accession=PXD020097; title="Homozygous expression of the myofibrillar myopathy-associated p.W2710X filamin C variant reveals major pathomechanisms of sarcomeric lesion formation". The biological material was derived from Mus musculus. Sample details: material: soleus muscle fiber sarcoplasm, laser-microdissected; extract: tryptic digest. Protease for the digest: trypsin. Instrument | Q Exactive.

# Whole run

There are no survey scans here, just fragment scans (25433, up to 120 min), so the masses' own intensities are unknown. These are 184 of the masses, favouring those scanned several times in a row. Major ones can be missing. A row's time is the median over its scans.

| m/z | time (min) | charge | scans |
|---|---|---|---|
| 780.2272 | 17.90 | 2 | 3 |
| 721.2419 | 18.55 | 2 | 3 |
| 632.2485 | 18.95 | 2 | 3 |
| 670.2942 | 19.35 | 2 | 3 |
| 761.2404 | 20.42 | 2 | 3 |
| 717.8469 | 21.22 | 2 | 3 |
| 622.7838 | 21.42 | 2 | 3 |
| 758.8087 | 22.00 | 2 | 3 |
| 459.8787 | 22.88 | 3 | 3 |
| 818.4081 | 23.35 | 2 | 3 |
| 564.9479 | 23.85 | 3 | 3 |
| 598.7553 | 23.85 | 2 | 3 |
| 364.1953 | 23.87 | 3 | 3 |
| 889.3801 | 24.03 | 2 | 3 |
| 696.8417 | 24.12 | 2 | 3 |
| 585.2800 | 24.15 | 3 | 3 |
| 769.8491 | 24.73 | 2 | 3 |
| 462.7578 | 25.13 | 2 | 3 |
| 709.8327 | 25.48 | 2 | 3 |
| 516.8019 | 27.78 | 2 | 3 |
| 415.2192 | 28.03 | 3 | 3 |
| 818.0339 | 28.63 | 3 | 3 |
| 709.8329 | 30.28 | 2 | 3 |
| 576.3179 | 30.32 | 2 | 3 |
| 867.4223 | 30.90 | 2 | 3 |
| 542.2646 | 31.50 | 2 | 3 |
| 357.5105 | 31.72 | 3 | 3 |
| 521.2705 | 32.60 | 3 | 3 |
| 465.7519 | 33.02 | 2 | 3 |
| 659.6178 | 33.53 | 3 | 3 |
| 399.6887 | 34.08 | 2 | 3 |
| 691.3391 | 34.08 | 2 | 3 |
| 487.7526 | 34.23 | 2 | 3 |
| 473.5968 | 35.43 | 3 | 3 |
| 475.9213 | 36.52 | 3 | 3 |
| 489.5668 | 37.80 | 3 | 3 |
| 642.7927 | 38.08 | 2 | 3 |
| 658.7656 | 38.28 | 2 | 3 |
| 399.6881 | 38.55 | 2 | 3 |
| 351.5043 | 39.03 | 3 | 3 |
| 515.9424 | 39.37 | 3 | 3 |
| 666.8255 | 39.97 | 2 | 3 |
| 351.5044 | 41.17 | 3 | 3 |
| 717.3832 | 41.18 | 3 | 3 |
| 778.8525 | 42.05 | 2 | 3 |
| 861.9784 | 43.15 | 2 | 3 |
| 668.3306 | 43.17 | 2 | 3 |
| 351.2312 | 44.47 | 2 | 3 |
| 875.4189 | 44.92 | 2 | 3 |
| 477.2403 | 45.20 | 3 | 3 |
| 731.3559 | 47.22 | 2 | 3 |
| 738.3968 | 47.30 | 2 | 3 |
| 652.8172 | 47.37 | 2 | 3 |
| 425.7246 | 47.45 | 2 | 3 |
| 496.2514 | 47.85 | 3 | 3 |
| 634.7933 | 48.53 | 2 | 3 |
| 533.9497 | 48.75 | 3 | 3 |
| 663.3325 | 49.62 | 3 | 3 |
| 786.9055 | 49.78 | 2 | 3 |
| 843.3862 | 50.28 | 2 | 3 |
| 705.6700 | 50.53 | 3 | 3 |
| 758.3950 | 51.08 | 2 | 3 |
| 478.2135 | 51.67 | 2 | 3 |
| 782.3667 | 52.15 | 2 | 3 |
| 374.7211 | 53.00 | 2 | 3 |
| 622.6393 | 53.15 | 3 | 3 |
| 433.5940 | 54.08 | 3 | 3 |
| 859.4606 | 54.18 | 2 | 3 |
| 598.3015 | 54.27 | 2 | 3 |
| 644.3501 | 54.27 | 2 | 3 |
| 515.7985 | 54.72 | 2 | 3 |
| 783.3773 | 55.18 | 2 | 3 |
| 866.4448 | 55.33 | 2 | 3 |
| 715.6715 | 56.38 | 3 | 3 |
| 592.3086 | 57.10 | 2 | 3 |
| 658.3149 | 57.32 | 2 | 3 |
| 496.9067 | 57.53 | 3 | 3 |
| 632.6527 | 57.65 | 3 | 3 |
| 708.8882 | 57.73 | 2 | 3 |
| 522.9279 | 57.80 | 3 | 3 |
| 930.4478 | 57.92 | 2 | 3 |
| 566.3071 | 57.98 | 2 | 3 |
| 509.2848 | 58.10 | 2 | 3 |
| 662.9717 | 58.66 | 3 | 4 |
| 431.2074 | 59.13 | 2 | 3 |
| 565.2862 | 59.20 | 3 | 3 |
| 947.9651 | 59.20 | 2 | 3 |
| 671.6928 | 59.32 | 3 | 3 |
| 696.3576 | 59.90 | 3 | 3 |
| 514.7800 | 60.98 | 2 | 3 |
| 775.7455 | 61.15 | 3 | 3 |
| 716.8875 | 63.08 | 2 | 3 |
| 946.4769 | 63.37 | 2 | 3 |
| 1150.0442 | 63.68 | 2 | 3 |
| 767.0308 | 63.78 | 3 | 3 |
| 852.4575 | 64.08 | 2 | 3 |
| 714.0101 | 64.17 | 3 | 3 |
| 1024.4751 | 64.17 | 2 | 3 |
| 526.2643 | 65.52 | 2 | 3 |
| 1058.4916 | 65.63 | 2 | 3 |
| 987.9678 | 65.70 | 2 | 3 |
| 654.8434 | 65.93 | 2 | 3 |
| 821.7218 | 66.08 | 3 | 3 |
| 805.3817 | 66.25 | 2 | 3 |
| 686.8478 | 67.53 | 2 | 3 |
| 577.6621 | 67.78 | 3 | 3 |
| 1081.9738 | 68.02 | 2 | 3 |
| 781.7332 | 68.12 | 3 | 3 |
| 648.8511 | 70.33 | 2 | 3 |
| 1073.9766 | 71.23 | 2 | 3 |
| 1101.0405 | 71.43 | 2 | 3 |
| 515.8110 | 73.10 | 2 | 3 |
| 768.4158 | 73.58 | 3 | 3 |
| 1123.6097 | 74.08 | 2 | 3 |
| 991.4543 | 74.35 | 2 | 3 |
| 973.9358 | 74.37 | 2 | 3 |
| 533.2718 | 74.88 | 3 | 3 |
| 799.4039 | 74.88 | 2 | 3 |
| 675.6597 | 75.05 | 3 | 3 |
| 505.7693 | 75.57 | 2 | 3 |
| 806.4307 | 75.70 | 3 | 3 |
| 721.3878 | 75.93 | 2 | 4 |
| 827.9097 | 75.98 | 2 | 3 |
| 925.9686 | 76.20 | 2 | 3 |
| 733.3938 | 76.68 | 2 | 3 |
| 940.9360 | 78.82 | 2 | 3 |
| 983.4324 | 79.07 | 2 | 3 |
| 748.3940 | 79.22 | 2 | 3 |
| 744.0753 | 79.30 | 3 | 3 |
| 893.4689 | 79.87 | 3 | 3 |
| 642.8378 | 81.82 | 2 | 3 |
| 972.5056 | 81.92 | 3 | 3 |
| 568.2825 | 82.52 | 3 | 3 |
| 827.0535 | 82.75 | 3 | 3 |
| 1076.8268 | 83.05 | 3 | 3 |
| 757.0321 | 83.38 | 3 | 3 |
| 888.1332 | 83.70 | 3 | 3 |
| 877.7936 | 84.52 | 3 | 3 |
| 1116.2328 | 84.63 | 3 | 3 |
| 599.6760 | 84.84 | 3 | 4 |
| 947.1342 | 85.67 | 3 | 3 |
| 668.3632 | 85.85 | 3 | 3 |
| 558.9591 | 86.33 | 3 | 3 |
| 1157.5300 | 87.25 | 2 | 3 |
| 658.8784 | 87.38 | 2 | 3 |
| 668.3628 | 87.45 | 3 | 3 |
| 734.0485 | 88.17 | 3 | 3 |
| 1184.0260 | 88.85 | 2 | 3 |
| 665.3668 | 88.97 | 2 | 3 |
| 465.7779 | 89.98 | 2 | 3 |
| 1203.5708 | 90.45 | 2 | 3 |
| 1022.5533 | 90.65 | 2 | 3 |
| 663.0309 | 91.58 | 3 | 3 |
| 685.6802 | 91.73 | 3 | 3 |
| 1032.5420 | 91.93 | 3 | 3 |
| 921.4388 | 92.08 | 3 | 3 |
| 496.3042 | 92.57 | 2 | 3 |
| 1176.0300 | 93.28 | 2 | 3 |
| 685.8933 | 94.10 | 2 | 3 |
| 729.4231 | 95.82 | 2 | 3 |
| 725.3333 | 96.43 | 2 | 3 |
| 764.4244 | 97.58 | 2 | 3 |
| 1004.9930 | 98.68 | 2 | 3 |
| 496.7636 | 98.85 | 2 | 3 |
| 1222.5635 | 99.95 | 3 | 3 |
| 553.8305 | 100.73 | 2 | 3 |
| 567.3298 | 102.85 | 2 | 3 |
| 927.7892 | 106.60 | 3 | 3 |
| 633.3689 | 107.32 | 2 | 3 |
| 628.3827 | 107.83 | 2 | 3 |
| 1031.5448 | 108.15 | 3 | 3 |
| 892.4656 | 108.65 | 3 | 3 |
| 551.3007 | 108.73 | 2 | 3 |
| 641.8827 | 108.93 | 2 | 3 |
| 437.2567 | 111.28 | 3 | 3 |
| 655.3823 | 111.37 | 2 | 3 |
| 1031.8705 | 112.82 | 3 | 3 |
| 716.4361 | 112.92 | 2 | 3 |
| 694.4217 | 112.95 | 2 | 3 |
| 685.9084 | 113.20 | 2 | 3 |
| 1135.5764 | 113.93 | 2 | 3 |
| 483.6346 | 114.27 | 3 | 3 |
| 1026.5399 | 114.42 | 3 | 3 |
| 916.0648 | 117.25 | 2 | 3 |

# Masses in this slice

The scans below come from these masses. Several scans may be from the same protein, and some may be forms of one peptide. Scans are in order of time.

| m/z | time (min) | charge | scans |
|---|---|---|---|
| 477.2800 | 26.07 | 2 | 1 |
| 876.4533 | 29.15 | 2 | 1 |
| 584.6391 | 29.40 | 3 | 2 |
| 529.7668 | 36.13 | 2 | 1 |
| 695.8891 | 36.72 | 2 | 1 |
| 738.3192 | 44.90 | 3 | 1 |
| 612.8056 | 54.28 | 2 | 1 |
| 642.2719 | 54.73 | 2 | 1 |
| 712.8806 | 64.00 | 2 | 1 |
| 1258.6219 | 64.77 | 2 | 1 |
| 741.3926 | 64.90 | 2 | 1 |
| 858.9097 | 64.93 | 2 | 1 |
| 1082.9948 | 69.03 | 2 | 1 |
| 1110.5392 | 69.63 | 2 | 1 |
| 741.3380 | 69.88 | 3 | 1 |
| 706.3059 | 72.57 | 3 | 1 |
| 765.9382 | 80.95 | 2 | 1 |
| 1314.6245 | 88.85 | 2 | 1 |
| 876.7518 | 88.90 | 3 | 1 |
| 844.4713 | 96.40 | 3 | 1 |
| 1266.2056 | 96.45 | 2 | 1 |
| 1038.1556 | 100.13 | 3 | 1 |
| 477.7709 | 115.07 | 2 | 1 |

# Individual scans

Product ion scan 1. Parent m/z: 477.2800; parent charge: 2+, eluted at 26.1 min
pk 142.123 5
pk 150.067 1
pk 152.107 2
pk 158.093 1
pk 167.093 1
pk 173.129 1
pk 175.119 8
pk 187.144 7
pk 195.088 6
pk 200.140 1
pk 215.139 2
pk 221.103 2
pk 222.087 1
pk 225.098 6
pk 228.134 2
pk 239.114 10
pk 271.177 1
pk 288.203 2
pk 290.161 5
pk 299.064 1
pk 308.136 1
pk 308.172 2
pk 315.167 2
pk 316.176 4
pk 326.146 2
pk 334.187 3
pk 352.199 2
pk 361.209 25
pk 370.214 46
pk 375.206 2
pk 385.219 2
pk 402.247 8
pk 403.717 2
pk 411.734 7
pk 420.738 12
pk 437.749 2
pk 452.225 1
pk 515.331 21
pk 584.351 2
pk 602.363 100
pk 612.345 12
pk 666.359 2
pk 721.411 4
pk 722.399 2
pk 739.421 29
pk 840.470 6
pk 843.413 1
Peak annotations: 175.119 y1 +R | 288.203 y2 +I | 402.247 y3 +N | 515.331 y4 +L | 602.363 y5 +S | 739.421 y6 +H | 370.214 y6++ | 840.470 y7 +T | 420.738 y7++ | 215.139 b2 +LT | 352.199 b3 +H | 666.359 b6 +SLN | 158.093 y1-NH3 | 271.177 y2-NH3 | 385.219 y3-NH3 | 584.351 y5-H2O | 721.411 y6-H2O | 722.399 y6-NH3 | 361.209 y6-H2O++ | 411.734 y7-H2O++ | 334.187 b3-H2O | 187.144 a2 | 200.140 int. LN-CO | 221.103 int. TH-H2O | 225.098 int. HS | 228.134 int. LN | 239.114 int. TH | 308.136 int. THS-H2O | 315.167 int. SLN | 326.146 int. THS | 452.225 int. HSLN
Matches:
* LTHSLNIR (confidence 0.99)
From: Titin (Ttn, A2ASS6)

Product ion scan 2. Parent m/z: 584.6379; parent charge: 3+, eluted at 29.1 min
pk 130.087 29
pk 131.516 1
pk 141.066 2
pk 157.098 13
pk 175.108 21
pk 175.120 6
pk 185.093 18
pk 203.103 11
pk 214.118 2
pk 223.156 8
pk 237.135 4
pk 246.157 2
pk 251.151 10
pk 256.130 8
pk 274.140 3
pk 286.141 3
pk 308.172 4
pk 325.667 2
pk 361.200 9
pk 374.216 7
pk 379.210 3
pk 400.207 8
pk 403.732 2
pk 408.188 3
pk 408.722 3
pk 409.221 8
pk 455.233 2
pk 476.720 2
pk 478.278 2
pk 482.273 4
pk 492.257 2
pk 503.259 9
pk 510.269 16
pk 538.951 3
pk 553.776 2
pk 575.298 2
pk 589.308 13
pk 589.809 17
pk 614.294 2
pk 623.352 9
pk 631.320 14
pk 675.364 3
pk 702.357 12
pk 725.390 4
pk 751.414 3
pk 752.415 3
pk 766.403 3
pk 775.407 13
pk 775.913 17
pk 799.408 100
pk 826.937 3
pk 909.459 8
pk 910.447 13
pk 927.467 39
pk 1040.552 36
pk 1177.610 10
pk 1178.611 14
Peak annotations: 175.120 y1 +R | 246.157 y2 +A | 374.216 y3 +Q | 503.259 y4 +E | 631.320 y5 +Q | 702.357 y6 +A | 799.408 y7 +P | 400.207 y7++ | 927.467 y8 +Q | 1040.552 y9 +I | 1177.610 y10 +H | 589.308 y10++ | 775.407 y14++ | 203.103 b2 +TT | 614.294 y5-NH3 | 909.459 y8-H2O | 910.447 y8-NH3 | 455.233 y8-H2O++ | 766.403 y14-H2O++ | 185.093 b2-H2O | 286.141 b3-H2O | 175.108 a2 | 223.156 int. HI-CO | 237.135 int. VH | 251.151 int. HI | 256.130 int. TTA-H2O | 274.140 int. TTA | 308.172 int. AVH | 379.210 int. HIQ | 409.221 int. TAVH | 478.278 int. VHIQ | 589.809 y10++ iso1 | 775.913 y14++ iso1 | 1178.611 y10 iso1
Matches:
* TTTTAVHIQPAQEQAR (confidence 0.99)
From: Titin (Ttn, A2ASS6)

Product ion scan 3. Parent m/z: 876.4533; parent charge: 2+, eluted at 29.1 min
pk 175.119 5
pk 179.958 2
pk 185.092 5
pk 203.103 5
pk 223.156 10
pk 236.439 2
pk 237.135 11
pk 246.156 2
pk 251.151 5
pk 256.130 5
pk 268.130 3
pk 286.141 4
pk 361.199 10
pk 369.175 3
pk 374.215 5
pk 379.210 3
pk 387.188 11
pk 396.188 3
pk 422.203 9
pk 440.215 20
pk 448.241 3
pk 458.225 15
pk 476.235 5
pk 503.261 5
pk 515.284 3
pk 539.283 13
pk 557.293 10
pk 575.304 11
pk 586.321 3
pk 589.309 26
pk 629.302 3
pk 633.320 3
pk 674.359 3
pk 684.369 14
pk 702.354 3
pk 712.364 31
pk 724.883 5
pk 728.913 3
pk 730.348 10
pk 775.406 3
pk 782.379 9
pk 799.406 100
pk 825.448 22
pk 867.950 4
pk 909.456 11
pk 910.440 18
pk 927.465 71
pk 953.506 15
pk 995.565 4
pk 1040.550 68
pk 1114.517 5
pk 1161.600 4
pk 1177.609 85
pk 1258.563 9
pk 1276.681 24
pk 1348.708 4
Same neutral mass as scan 2, at another charge and at about the same time. Shared peaks include that scan's y4, y6, y7, y8, y9, y10, y10++ and y14++.
Peak annotations: 175.119 y1 +R | 246.156 y2 +A | 374.215 y3 +Q | 503.261 y4 +E | 702.354 y6 +AQ | 799.406 y7 +P | 927.465 y8 +Q | 1040.550 y9 +I | 1177.609 y10 +H | 589.309 y10++ | 1276.681 y11 +V | 674.359 y12++ +A | 724.883 y13++ +T | 775.406 y14++ +T | 203.103 b2 +TT | 476.235 b5 +TTA | 575.304 b6 +V | 712.364 b7 +H | 825.448 b8 +I | 953.506 b9 +Q | 782.379 y7-NH3 | 909.456 y8-H2O | 910.440 y8-NH3 | 185.092 b2-H2O | 286.141 b3-H2O | 387.188 b4-H2O | 458.225 b5-H2O | 557.293 b6-H2O | 448.241 a5 | 684.369 a7 | 867.950 parent-NH3++ | 223.156 int. HI-CO | 237.135 int. VH | 251.151 int. HI | 379.210 int. HIQ
Matches:
* TTTTAVHIQPAQEQAR (confidence 0.99)
From: Titin (Ttn, A2ASS6)

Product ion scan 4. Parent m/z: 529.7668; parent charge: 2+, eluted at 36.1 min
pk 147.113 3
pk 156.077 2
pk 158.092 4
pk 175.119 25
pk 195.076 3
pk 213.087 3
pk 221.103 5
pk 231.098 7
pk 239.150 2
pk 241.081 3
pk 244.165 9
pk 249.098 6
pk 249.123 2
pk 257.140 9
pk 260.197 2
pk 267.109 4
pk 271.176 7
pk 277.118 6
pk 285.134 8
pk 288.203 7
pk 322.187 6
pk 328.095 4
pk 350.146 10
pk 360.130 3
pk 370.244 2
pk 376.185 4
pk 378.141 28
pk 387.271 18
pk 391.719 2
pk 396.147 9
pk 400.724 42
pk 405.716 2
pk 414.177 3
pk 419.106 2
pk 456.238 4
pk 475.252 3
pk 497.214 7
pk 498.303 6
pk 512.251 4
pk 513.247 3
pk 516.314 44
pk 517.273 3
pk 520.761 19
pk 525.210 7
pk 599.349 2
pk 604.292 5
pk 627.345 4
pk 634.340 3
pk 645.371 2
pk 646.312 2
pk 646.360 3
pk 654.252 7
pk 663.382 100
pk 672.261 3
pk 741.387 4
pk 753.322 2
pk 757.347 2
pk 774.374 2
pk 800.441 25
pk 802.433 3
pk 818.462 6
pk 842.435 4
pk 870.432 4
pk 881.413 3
Peak annotations: 175.119 y1 +R | 288.203 y2 +L | 387.271 y3 +V | 516.314 y4 +E | 663.382 y5 +F | 800.441 y6 +H | 400.724 y6++ | 396.147 b3 +EEH | 672.261 b5 +FE | 158.092 y1-NH3 | 271.176 y2-NH3 | 370.244 y3-NH3 | 498.303 y4-H2O | 645.371 y5-H2O | 646.360 y5-NH3 | 391.719 y6-H2O++ | 456.238 y7-H2O++ | 241.081 b2-H2O | 378.141 b3-H2O | 525.210 b4-H2O | 654.252 b5-H2O | 753.322 b6-H2O | 231.098 a2 | 520.761 parent-H2O++ | 249.098 int. EH-H2O | 249.123 int. FE-CO | 257.140 int. HF-CO | 267.109 int. EH | 277.118 int. FE | 285.134 int. HF | 376.185 int. FEV | 414.177 int. EHF | 513.247 int. HFEV
Matches:
* EEHFEVLR (confidence 0.99)
From: Titin (Ttn, A2ASS6)

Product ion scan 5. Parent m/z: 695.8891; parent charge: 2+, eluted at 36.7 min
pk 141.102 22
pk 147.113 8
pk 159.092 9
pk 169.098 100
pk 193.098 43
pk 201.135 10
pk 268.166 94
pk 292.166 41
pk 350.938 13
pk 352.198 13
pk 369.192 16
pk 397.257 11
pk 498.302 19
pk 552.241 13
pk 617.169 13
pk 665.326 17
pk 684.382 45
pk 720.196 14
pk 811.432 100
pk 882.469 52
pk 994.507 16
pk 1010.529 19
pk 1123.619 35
Peak annotations: 147.113 y1 +K | 397.257 y3 +HI | 498.302 y4 +T | 811.432 y7 +PSE | 882.469 y8 +A | 1010.529 y9 +Q | 1123.619 y10 +I | 169.098 b2 +PA | 268.166 b3 +V | 141.102 a2 | 352.198 int. THI | 552.241 int. PSETH | 665.326 int. PSETHI
Matches:
* PAVIQAPSETHIK (confidence 0.99)
From: Titin (Ttn, A2ASS6)

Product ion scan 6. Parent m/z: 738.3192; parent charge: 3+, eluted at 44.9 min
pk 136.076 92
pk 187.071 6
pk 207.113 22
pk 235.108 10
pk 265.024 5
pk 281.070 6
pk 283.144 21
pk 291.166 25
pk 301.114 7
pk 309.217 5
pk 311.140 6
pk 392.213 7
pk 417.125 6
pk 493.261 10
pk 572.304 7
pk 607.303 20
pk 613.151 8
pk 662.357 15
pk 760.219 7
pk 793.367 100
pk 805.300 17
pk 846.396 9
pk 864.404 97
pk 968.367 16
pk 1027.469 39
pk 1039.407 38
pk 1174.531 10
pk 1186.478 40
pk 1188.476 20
Peak annotations: 291.166 y3 +SGK | 392.213 y4 +T | 493.261 y5 +T | 607.303 y6 +N | 793.367 y8 +GE | 864.404 y9 +A | 1027.469 y10 +Y | 1174.531 y11 +F | 805.300 b7 | 968.367 b8 +Y | 1039.407 b9 +A | 1186.478 b10 +F | 846.396 y9-H2O | 301.114 b5-H2O++ | 187.071 int. EG | 207.113 int. YA-CO | 235.108 int. YA | 283.144 int. FY-CO | 311.140 int. FY | 417.125 int. DDEG | 136.076 immonium Y
Matches:
* MKDDEGEYAFYAGENTTSGK (confidence 0.99)
From: Titin (Ttn, A2ASS6)

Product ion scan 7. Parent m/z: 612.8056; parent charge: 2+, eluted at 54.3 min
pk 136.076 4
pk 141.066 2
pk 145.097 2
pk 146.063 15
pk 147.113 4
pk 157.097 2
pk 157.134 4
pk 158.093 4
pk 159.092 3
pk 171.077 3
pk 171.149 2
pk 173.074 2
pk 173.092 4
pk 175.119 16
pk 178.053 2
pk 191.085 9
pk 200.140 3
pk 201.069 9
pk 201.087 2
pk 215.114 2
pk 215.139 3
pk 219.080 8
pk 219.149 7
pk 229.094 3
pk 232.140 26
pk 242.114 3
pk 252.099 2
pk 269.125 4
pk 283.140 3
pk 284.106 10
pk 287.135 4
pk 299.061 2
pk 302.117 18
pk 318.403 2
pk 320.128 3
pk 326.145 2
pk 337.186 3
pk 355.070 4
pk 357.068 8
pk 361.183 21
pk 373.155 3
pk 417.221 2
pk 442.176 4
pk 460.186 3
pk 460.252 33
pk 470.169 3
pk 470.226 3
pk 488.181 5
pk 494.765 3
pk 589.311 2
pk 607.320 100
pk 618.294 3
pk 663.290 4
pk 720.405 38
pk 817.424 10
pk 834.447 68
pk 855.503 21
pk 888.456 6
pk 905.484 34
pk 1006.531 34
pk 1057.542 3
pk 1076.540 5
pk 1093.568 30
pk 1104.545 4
Peak annotations: 175.119 y1 +R | 232.140 y2 +G | 361.183 y3 +E | 460.252 y4 +V | 607.320 y5 +F | 720.405 y6 +L | 834.447 y7 +N | 905.484 y8 +A | 1006.531 y9 +T | 1093.568 y10 +S | 219.080 b2 +MS | 320.128 b3 +T | 618.294 b6 +ANL | 158.093 y1-NH3 | 215.114 y2-NH3 | 589.311 y5-H2O | 817.424 y7-NH3 | 888.456 y8-NH3 | 494.765 y9-H2O++ | 1076.540 y10-NH3 | 201.069 b2-H2O | 302.117 b3-H2O | 373.155 b4-H2O | 488.181 b5-NH3 | 191.085 a2 | 145.097 int. TA-CO | 173.092 int. TA | 269.125 int. TAN-H2O | 287.135 int. TAN
Matches:
* MSTANLFVEGR (confidence 0.99)
From: Titin (Ttn, A2ASS6)

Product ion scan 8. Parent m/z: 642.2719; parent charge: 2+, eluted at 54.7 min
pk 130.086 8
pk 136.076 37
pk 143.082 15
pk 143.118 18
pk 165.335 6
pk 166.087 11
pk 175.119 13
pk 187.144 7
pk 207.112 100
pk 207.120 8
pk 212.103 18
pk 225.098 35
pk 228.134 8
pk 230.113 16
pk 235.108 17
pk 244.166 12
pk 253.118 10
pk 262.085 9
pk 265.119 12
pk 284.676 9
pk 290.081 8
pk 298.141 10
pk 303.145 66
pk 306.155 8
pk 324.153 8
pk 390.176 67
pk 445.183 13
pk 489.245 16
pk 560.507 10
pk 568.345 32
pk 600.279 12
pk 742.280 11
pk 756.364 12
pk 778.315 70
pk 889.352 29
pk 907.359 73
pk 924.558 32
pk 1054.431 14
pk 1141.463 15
Peak annotations: 166.087 y1 +F | 303.145 y2 +H | 390.176 y3 +S | 489.245 y4 +V | 778.315 y6 +C(+57.02)E | 907.359 y7 +E | 1054.431 y8 +F | 1141.463 y9 +S | 143.082 b2 +AA | 230.113 b3 +S | 600.279 y5-H2O | 889.352 y7-H2O | 445.183 y7-H2O++ | 212.103 b3-H2O | 207.112 int. SF-CO | 225.098 int. SH | 235.108 int. SF | 262.085 int. EC(+57.02)-CO | 290.081 int. EC(+57.02)
Matches:
* AASFEC(+57.02)EVSHF (confidence 0.99)
From: Titin (Ttn, A2ASS6)

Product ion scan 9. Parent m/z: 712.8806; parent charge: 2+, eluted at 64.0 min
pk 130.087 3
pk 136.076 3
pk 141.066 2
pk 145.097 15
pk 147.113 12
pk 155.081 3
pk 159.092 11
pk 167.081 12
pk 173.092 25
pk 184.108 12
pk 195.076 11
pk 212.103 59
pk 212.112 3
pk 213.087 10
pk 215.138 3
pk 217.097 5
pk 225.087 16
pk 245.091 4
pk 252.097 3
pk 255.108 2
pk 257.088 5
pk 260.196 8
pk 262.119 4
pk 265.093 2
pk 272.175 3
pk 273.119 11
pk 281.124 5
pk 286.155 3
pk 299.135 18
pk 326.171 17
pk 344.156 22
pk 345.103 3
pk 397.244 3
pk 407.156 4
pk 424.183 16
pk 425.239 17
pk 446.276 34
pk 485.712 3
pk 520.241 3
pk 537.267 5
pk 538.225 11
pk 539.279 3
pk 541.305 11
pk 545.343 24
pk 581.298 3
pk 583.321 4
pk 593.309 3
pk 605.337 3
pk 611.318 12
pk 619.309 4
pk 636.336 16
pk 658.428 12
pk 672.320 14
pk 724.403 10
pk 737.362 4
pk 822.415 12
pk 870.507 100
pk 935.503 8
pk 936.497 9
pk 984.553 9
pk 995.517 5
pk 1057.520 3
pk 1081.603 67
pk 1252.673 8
Peak annotations: 147.113 y1 +K | 260.196 y2 +L | 446.276 y3 +W | 545.343 y4 +V | 658.428 y5 +I | 870.507 y7 +PD | 984.553 y8 +N | 1081.603 y9 +P | 541.305 y9++ | 1252.673 y11 +GN | 173.092 b2 +AT | 344.156 b4 +GN | 130.087 y1-NH3 | 155.081 b2-H2O | 212.103 b3-H2O | 424.183 b5-NH3 | 538.225 b6-NH3 | 145.097 a2 | 213.087 int. PD | 255.108 int. TGN-H2O | 273.119 int. TGN | 286.155 int. VW | 326.171 int. PDI | 425.239 int. PDIV | 537.267 int. PNPDI | 611.318 int. PDIVW | 636.336 int. PNPDIV | 724.403 int. PDIVWL | 159.092 immonium W
Matches:
* ATGNPNPDIVWLK (confidence 0.99)
From: Titin (Ttn, A2ASS6)

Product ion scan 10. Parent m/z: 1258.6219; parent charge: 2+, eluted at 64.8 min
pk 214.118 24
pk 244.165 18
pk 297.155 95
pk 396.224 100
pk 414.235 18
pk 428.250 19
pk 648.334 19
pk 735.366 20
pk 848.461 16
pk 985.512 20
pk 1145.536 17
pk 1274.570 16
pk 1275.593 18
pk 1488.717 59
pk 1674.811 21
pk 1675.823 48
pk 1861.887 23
Peak annotations: 244.165 y2 +PK | 428.250 y4 +PS | 648.334 y6 +GY | 735.366 y7 +S | 985.512 y9 +HI | 1145.536 y10 +C(+57.02) | 1488.717 y13 +TLE | 1674.811 y15 +SV | 214.118 b2 +NV | 414.235 b4 +TV | 297.155 b3-H2O | 396.224 b4-H2O
Matches:
* NVTVIEGESVTLEC(+57.02)HISGYPSPK (confidence 0.99)
From: Titin (Ttn, A2ASS6)

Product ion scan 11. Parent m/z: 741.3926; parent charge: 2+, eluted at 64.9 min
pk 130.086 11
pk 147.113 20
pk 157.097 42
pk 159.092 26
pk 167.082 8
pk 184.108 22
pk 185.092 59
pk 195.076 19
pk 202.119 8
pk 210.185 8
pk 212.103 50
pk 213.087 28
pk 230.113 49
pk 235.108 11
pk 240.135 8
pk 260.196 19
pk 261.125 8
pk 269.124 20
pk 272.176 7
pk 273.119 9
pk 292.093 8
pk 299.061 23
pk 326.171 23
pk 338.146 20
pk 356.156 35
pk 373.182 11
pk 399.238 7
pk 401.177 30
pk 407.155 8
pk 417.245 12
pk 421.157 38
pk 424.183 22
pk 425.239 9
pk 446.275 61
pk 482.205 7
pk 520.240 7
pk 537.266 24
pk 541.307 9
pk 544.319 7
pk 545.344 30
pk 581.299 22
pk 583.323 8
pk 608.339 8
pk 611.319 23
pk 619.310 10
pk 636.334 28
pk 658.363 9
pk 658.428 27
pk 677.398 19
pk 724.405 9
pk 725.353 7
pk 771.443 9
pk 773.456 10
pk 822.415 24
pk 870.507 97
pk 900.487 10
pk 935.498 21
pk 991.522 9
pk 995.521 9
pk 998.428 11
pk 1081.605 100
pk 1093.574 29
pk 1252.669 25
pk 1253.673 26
Compared with scan 9, this peptide measures about 57.02 Da heavier. Recurring here: scan 9's y2, y3, y4, y5, y7, y9, y9++ and y11. Moved by the same mass: scan 9's b2 to 230.113, b4 to 401.177.
Peak annotations: 147.113 y1 +K | 260.196 y2 +L | 446.275 y3 +W | 545.344 y4 +V | 658.428 y5 +I | 773.456 y6 +D | 870.507 y7 +P | 1081.605 y9 +PN | 541.307 y9++ | 1252.669 y11 +GN | 230.113 b2 +(+57.02)-AT | 401.177 b4 +GN | 130.086 y1-NH3 | 212.103 b2-H2O | 269.124 b3-H2O | 202.119 a2 | 373.182 a4 | 185.092 int. PD-CO | 213.087 int. PD | 273.119 int. TGN | 326.171 int. PDI | 399.238 int. IVW | 424.183 int. PNPD | 425.239 int. PDIV | 537.266 int. PNPDI | 611.319 int. PDIVW | 636.334 int. PNPDIV | 724.405 int. PDIVWL | 159.092 immonium W | 1253.673 y11 iso1
Matches:
* (+57.02)-ATGNPNPDIVWLK (confidence 0.70)
* something else (confidence 0.30)
From: Titin (Ttn, A2ASS6), if the peptide is right

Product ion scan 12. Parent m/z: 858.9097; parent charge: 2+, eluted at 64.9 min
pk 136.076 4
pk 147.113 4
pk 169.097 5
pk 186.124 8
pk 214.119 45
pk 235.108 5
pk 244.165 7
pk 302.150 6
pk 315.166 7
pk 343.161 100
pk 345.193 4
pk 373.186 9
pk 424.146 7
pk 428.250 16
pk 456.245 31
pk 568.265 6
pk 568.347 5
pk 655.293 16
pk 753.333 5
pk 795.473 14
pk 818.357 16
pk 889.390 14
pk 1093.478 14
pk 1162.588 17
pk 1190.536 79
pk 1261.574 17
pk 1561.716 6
Peak annotations: 147.113 y1 +K | 568.265 y4 +EYE | 655.293 y5 +S | 818.357 y6 +Y | 889.390 y7 +A | 1093.478 y9 +GF | 1190.536 y10 +P | 1261.574 y11 +A | 214.119 b2 +(+57.02)-VG | 343.161 b3 +E | 456.245 b4 +I | 186.124 a2 | 315.166 a3 | 428.250 a4 | 169.097 int. AP | 235.108 int. AY | 302.150 int. PGF | 373.186 int. APGF | 136.076 immonium Y
Matches:
* (+57.02)-VGEIAPGFAYSEYEK (confidence 0.70)
* something else (confidence 0.30)
From: Titin (Ttn, A2ASS6), if the peptide is right

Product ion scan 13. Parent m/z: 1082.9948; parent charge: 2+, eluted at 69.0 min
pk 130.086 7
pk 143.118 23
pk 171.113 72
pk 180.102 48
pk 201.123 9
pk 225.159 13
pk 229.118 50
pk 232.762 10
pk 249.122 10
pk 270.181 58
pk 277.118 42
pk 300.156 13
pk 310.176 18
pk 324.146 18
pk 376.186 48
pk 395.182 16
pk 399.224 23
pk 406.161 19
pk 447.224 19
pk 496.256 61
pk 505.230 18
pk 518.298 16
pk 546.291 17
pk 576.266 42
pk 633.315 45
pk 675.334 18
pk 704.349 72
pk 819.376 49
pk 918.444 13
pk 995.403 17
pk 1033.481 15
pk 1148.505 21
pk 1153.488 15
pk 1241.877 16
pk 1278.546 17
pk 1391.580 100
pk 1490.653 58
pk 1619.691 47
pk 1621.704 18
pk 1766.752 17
Peak annotations: 310.176 y2 +YK | 496.256 y3 +W | 633.315 y4 +H | 704.349 y5 +A | 819.376 y6 +D | 918.444 y7 +V | 1033.481 y8 +D | 1148.505 y9 +D | 1391.580 y11 +NE | 1490.653 y12 +V | 1619.691 y13 +E | 1766.752 y14 +F | 171.113 b2 +AV | 270.181 b3 +V | 399.224 b4 +E | 546.291 b5 +F | 675.334 b6 +E | 130.086 y1-NH3 | 143.118 a2 | 518.298 a5 | 201.123 int. VE-CO | 229.118 int. VE | 249.122 int. EF-CO | 277.118 int. EF | 324.146 int. HW | 376.186 int. VEF | 395.182 int. AHW | 406.161 int. EFE | 505.230 int. VEFE
Matches:
* AVVEFEVNEDDVDAHWYK (confidence 0.99)
From: Titin (Ttn, A2ASS6)

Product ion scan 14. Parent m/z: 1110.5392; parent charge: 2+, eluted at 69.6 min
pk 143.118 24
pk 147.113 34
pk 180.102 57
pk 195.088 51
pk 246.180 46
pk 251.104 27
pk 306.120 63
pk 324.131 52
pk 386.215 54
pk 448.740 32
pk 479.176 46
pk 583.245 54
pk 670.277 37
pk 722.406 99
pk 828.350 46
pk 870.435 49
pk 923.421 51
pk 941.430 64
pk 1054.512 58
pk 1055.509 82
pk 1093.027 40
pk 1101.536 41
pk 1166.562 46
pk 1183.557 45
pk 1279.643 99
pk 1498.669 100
Peak annotations: 147.113 y1 +K | 246.180 y2 +V | 722.406 y6 | 1166.562 y10 | 1279.643 y11 +L | 195.088 b2 +HG | 324.131 b3 +E | 583.245 b6 +TSA | 670.277 b7 +S | 828.350 b9 +AS | 941.430 b10 +L | 1054.512 b11 +L | 1183.557 b12 +E | 1498.669 b15 +EAD | 306.120 b3-H2O | 923.421 b10-H2O | 1101.536 parent-H2O++ | 479.176 int. EADY
Matches:
* HGETSASASLLEEADYEALVK (confidence 0.99)
From: Titin (Ttn, A2ASS6)

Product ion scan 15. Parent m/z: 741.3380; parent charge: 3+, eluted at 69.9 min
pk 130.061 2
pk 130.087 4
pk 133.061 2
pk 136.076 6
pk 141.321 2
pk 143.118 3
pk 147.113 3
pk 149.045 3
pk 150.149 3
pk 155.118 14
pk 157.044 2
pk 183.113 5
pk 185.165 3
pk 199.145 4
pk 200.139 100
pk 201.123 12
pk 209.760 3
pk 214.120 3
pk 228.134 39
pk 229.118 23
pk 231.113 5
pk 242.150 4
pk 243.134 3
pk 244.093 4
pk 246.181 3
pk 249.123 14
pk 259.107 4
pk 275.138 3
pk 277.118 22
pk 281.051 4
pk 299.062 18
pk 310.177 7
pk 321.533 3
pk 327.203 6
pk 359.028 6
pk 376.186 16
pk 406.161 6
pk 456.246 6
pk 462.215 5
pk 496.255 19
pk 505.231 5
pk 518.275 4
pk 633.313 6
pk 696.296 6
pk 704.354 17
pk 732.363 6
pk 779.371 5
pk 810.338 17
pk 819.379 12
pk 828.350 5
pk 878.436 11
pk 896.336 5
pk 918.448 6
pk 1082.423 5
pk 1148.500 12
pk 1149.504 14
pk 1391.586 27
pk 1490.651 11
Against scan 13, this peptide measures about 57.02 Da heavier. The peaks in common include scan 13's y3, y4, y5, y6, y7, y9, y11 and y12. Moved by the same mass: that scan's b2 to 228.134, b3 to 327.203, b4 to 456.246, b6 to 732.363.
Peak annotations: 147.113 y1 +K | 310.177 y2 +Y | 496.255 y3 +W | 633.313 y4 +H | 704.354 y5 +A | 819.379 y6 +D | 918.448 y7 +V | 1148.500 y9 +DD | 1391.586 y11 +NE | 696.296 y11++ | 1490.651 y12 +V | 228.134 b2 +(+57.02)-AV | 327.203 b3 +V | 456.246 b4 +E | 732.363 b6 +FE | 130.087 y1-NH3 | 200.139 a2 | 199.145 int. VV | 201.123 int. VE-CO | 214.120 int. VN | 229.118 int. VE | 244.093 int. NE | 249.123 int. EF-CO | 259.107 int. EF-H2O | 277.118 int. EF | 376.186 int. VEF | 406.161 int. EFE | 505.231 int. VEFE | 136.076 immonium Y | 1149.504 y9 iso1
Matches:
* (+57.02)-AVVEFEVNEDDVDAHWYK (confidence 0.70)
* something else (confidence 0.30)
From: Titin (Ttn, A2ASS6), if the peptide is right

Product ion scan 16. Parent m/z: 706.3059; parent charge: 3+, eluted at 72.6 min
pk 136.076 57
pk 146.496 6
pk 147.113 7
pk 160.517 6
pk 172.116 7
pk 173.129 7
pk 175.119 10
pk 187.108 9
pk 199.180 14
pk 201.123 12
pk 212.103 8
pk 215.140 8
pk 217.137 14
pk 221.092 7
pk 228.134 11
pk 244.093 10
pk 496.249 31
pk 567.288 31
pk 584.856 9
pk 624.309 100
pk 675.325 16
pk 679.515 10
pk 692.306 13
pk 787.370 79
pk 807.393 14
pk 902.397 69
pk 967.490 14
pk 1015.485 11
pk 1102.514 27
Peak annotations: 175.119 y1 +R | 496.249 y4 +AYS | 567.288 y5 +A | 624.309 y6 +G | 787.370 y7 +Y | 902.397 y8 +D | 1015.485 y9 +L | 1102.514 y10 +S | 692.306 b6 | 217.137 a2 | 173.129 int. SL-CO | 201.123 int. SL | 221.092 int. GY | 228.134 int. IN | 244.093 int. NE | 136.076 immonium Y
Matches:
* MINEFGYC(+57.02)SLDYGAAYSR (confidence 0.99)
From: Titin (Ttn, A2ASS6)

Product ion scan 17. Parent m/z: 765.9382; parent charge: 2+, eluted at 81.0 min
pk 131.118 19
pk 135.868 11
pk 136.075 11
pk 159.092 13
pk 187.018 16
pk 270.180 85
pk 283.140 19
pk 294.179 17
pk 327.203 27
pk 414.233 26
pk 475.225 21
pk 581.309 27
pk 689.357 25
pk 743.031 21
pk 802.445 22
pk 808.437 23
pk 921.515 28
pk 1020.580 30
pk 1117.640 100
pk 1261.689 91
Peak annotations: 294.179 y2 +FK | 581.309 y4 +TW | 808.437 y6 +QV | 921.515 y7 +I | 1020.580 y8 +V | 1117.640 y9 +P | 1261.689 y11 +GS | 270.180 b2 +LK(+27.99) | 327.203 b3 +G | 414.233 b4 +S | 159.092 immonium W
Matches:
* LK(+27.99)GSPVIQVTWFK (confidence 0.85)
* something else (confidence 0.15)
From: Titin (Ttn, A2ASS6)

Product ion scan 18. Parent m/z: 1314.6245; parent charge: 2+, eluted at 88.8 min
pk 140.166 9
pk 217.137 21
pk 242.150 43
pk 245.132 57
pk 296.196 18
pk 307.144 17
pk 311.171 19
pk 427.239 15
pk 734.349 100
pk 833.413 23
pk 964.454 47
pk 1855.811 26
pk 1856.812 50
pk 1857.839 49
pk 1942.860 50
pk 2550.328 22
Peak annotations: 307.144 y2 +C(+57.02)K | 734.349 y6 | 833.413 y7 +V | 964.454 y8 +M | 1855.811 y17 | 1942.860 y18 +S | 245.132 b2 +LM | 217.137 a2 | 242.150 int. LQ | 1856.812 y17 iso1
Matches:
* LMLQSISPSDAGEYTAMVGQLEC(+57.02)K (confidence 0.90)
From: Titin (Ttn, A2ASS6)

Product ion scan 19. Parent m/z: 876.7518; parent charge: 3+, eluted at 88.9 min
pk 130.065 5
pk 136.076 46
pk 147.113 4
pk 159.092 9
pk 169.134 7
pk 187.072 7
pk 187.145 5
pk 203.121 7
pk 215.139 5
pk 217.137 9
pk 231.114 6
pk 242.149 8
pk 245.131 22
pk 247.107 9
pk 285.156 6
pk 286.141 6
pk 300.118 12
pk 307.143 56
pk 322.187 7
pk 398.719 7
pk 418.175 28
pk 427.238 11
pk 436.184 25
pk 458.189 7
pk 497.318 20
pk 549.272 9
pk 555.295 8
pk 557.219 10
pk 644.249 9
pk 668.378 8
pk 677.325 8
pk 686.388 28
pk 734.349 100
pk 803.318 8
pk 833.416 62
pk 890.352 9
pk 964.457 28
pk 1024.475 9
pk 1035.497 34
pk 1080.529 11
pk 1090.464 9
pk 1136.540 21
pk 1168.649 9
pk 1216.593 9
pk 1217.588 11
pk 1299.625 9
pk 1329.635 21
Same neutral mass as scan 18, at another charge and at about the same time. The peaks in common include that scan's b2, y2, y6, y7 and y8.
Peak annotations: 147.113 y1 +K | 307.143 y2 +C(+57.02) | 436.184 y3 +E | 549.272 y4 +L | 677.325 y5 +Q | 734.349 y6 +G | 833.416 y7 +V | 964.457 y8 +M | 1035.497 y9 +A | 1136.540 y10 +T | 245.131 b2 +LM | 686.388 b6 | 1329.635 b13 | 418.175 y3-H2O | 555.295 b5-H2O | 668.378 b6-H2O | 217.137 a2 | 187.072 int. DA | 203.121 int. MV-CO | 231.114 int. MV | 242.149 int. LQ | 285.156 int. VGQ | 300.118 int. PSD | 557.219 int. PSDAGE | 136.076 immonium Y
Matches:
* LMLQSISPSDAGEYTAMVGQLEC(+57.02)K (confidence 0.99)
From: Titin (Ttn, A2ASS6)

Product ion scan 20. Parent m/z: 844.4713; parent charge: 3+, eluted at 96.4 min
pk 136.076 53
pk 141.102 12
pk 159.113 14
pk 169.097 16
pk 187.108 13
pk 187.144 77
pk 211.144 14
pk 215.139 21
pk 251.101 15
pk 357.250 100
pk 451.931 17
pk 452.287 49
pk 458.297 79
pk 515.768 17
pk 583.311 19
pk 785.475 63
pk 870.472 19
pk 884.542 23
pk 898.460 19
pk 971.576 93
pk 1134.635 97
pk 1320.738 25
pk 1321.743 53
Peak annotations: 357.250 y3 +PLK | 458.297 y4 +T | 785.475 y7 +DVI | 884.542 y8 +V | 971.576 y9 +S | 1134.635 y10 +Y | 1320.738 y12 +SV | 215.139 b2 +TI | 187.144 a2 | 141.102 int. PA-CO | 159.113 int. VS-CO | 169.097 int. PA | 187.108 int. VS | 211.144 int. IP | 251.101 int. YS | 452.287 int. PALGL | 136.076 immonium Y
Matches:
* TIPALGLSTSGNVSVYSVDVITPLK (confidence 0.90)
From: Titin (Ttn, A2ASS6)

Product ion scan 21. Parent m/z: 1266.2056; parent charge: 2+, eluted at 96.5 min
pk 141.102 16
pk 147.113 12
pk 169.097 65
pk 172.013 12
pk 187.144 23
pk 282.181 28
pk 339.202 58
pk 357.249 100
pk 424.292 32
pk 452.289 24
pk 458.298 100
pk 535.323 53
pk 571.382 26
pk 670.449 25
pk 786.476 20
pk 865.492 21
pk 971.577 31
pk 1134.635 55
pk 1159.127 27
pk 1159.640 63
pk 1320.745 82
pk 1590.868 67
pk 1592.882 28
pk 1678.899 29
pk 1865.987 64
Same neutral mass as scan 20, in a different charge state and at about the same time. Recurring here: scan 20's y3, y4, y9, y10 and y12.
Peak annotations: 147.113 y1 +K | 357.249 y3 +PL | 458.298 y4 +T | 571.382 y5 +I | 670.449 y6 +V | 971.577 y9 +SVD | 1134.635 y10 +Y | 1320.745 y12 +SV | 1590.868 y15 +GNV | 1865.987 y18 +STS | 1159.127 y23++ | 535.323 b6-H2O | 187.144 a2 | 141.102 int. PA-CO | 169.097 int. PA | 282.181 int. IPA | 339.202 int. PALG | 452.289 int. PALGL
Matches:
* TIPALGLSTSGNVSVYSVDVITPLK (confidence 0.90)
From: Titin (Ttn, A2ASS6)

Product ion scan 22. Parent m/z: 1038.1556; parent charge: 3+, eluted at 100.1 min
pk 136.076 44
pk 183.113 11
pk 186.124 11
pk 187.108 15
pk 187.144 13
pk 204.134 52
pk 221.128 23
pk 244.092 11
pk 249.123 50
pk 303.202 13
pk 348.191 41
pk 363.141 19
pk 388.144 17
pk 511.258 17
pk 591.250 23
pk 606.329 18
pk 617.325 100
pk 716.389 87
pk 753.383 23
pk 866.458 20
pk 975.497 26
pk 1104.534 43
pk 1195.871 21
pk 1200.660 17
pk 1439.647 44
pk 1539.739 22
Peak annotations: 204.134 y2 +GK | 303.202 y3 +V | 617.325 y6 +ANE | 716.389 y7 +V | 975.497 y9 +C(+57.02)V | 1104.534 y10 +E | 1439.647 y13 +GDY | 249.123 b2 +TF | 348.191 b3 +V | 511.258 b4 +Y | 753.383 b6 +LE | 866.458 b7 +I | 186.124 y2-H2O | 187.108 y2-NH3 | 606.329 b5-H2O | 221.128 a2 | 244.092 int. NE | 388.144 int. NSAD | 136.076 immonium Y
Matches:
* TFVYLEISSFNSADVGDYEC(+57.02)VVANEVGK (confidence 0.90)
From: Titin (Ttn, A2ASS6)

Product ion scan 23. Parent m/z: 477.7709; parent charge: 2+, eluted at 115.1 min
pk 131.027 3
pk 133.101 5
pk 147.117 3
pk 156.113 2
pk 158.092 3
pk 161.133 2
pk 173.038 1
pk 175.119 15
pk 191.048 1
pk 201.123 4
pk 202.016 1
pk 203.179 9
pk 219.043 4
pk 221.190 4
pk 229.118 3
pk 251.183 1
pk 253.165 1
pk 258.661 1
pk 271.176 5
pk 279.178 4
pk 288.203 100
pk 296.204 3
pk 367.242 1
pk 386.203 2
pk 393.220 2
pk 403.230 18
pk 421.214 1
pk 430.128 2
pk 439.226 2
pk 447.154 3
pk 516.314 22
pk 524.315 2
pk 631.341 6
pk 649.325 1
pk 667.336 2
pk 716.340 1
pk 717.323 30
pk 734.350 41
Against scan 1, this peptide measures about 0.98 Da heavier. Shared peaks include scan 1's y1 and y2. Moved by the same mass: that scan's b6 to 667.336, y3 to 403.230, y4 to 516.314.
Peak annotations: 175.119 y1 +R | 288.203 y2 +I | 403.230 y3 +N(+0.98) | 516.314 y4 +L | 258.661 y4++ | 439.226 b4 | 667.336 b6 +LN(+0.98) | 158.092 y1-NH3 | 271.176 y2-NH3 | 386.203 y3-NH3 | 649.325 b6-H2O | 201.123 int. SL | 229.118 int. LN(+0.98)
Matches:
* LTHSLN(+0.98)IR (confidence 0.95)
From: Titin (Ttn, A2ASS6)

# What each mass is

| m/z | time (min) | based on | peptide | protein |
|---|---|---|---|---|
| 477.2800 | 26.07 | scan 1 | LTHSLNIR | Ttn |
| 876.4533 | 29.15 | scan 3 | TTTTAVHIQPAQEQAR | Ttn |
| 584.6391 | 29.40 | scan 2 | TTTTAVHIQPAQEQAR | Ttn |
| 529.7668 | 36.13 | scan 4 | EEHFEVLR | Ttn |
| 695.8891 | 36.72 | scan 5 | PAVIQAPSETHIK | Ttn |
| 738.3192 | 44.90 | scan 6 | MKDDEGEYAFYAGENTTSGK | Ttn |
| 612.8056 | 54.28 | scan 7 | MSTANLFVEGR | Ttn |
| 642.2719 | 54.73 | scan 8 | AASFEC(+57.02)EVSHF | Ttn |
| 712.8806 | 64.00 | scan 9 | ATGNPNPDIVWLK | Ttn |
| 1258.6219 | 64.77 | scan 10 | NVTVIEGESVTLEC(+57.02)HISGYPSPK | Ttn |
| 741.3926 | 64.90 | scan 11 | (+57.02)-ATGNPNPDIVWLK (uncertain) | Ttn, if the peptide is right |
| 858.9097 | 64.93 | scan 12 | (+57.02)-VGEIAPGFAYSEYEK (uncertain) | Ttn, if the peptide is right |
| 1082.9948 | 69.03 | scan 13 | AVVEFEVNEDDVDAHWYK | Ttn |
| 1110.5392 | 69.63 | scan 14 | HGETSASASLLEEADYEALVK | Ttn |
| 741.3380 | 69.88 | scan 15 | (+57.02)-AVVEFEVNEDDVDAHWYK (uncertain) | Ttn, if the peptide is right |
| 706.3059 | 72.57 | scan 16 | MINEFGYC(+57.02)SLDYGAAYSR | Ttn |
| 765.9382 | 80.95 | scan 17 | LK(+27.99)GSPVIQVTWFK | Ttn |
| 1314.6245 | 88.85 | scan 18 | LMLQSISPSDAGEYTAMVGQLEC(+57.02)K | Ttn |
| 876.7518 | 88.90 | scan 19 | LMLQSISPSDAGEYTAMVGQLEC(+57.02)K | Ttn |
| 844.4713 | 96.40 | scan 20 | TIPALGLSTSGNVSVYSVDVITPLK | Ttn |
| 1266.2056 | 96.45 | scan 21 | TIPALGLSTSGNVSVYSVDVITPLK | Ttn |
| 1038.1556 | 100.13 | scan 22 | TFVYLEISSFNSADVGDYEC(+57.02)VVANEVGK | Ttn |
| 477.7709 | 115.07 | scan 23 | LTHSLN(+0.98)IR | Ttn |

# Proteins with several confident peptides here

- Scans 1, 2, 3, 4, 5, 6, 7, 8, 9, 10, 13, 14, 16, 17, 18, 19, 20, 21, 22 and 23: 16 peptides of Titin (Ttn, A2ASS6). These scans cover residues 452-467, 767-779, 916-923, 954-976, 1164-1184, 1585-1597, 1759-1776, 2434-2458, 2601-2620, 2857-2880, 2904-2914, 3027-3034, 3141-3151, 3170-3187, 4649-4661 and 4772-4799 of its 35213 residues. Scans 11, 12 and 15 may belong here too.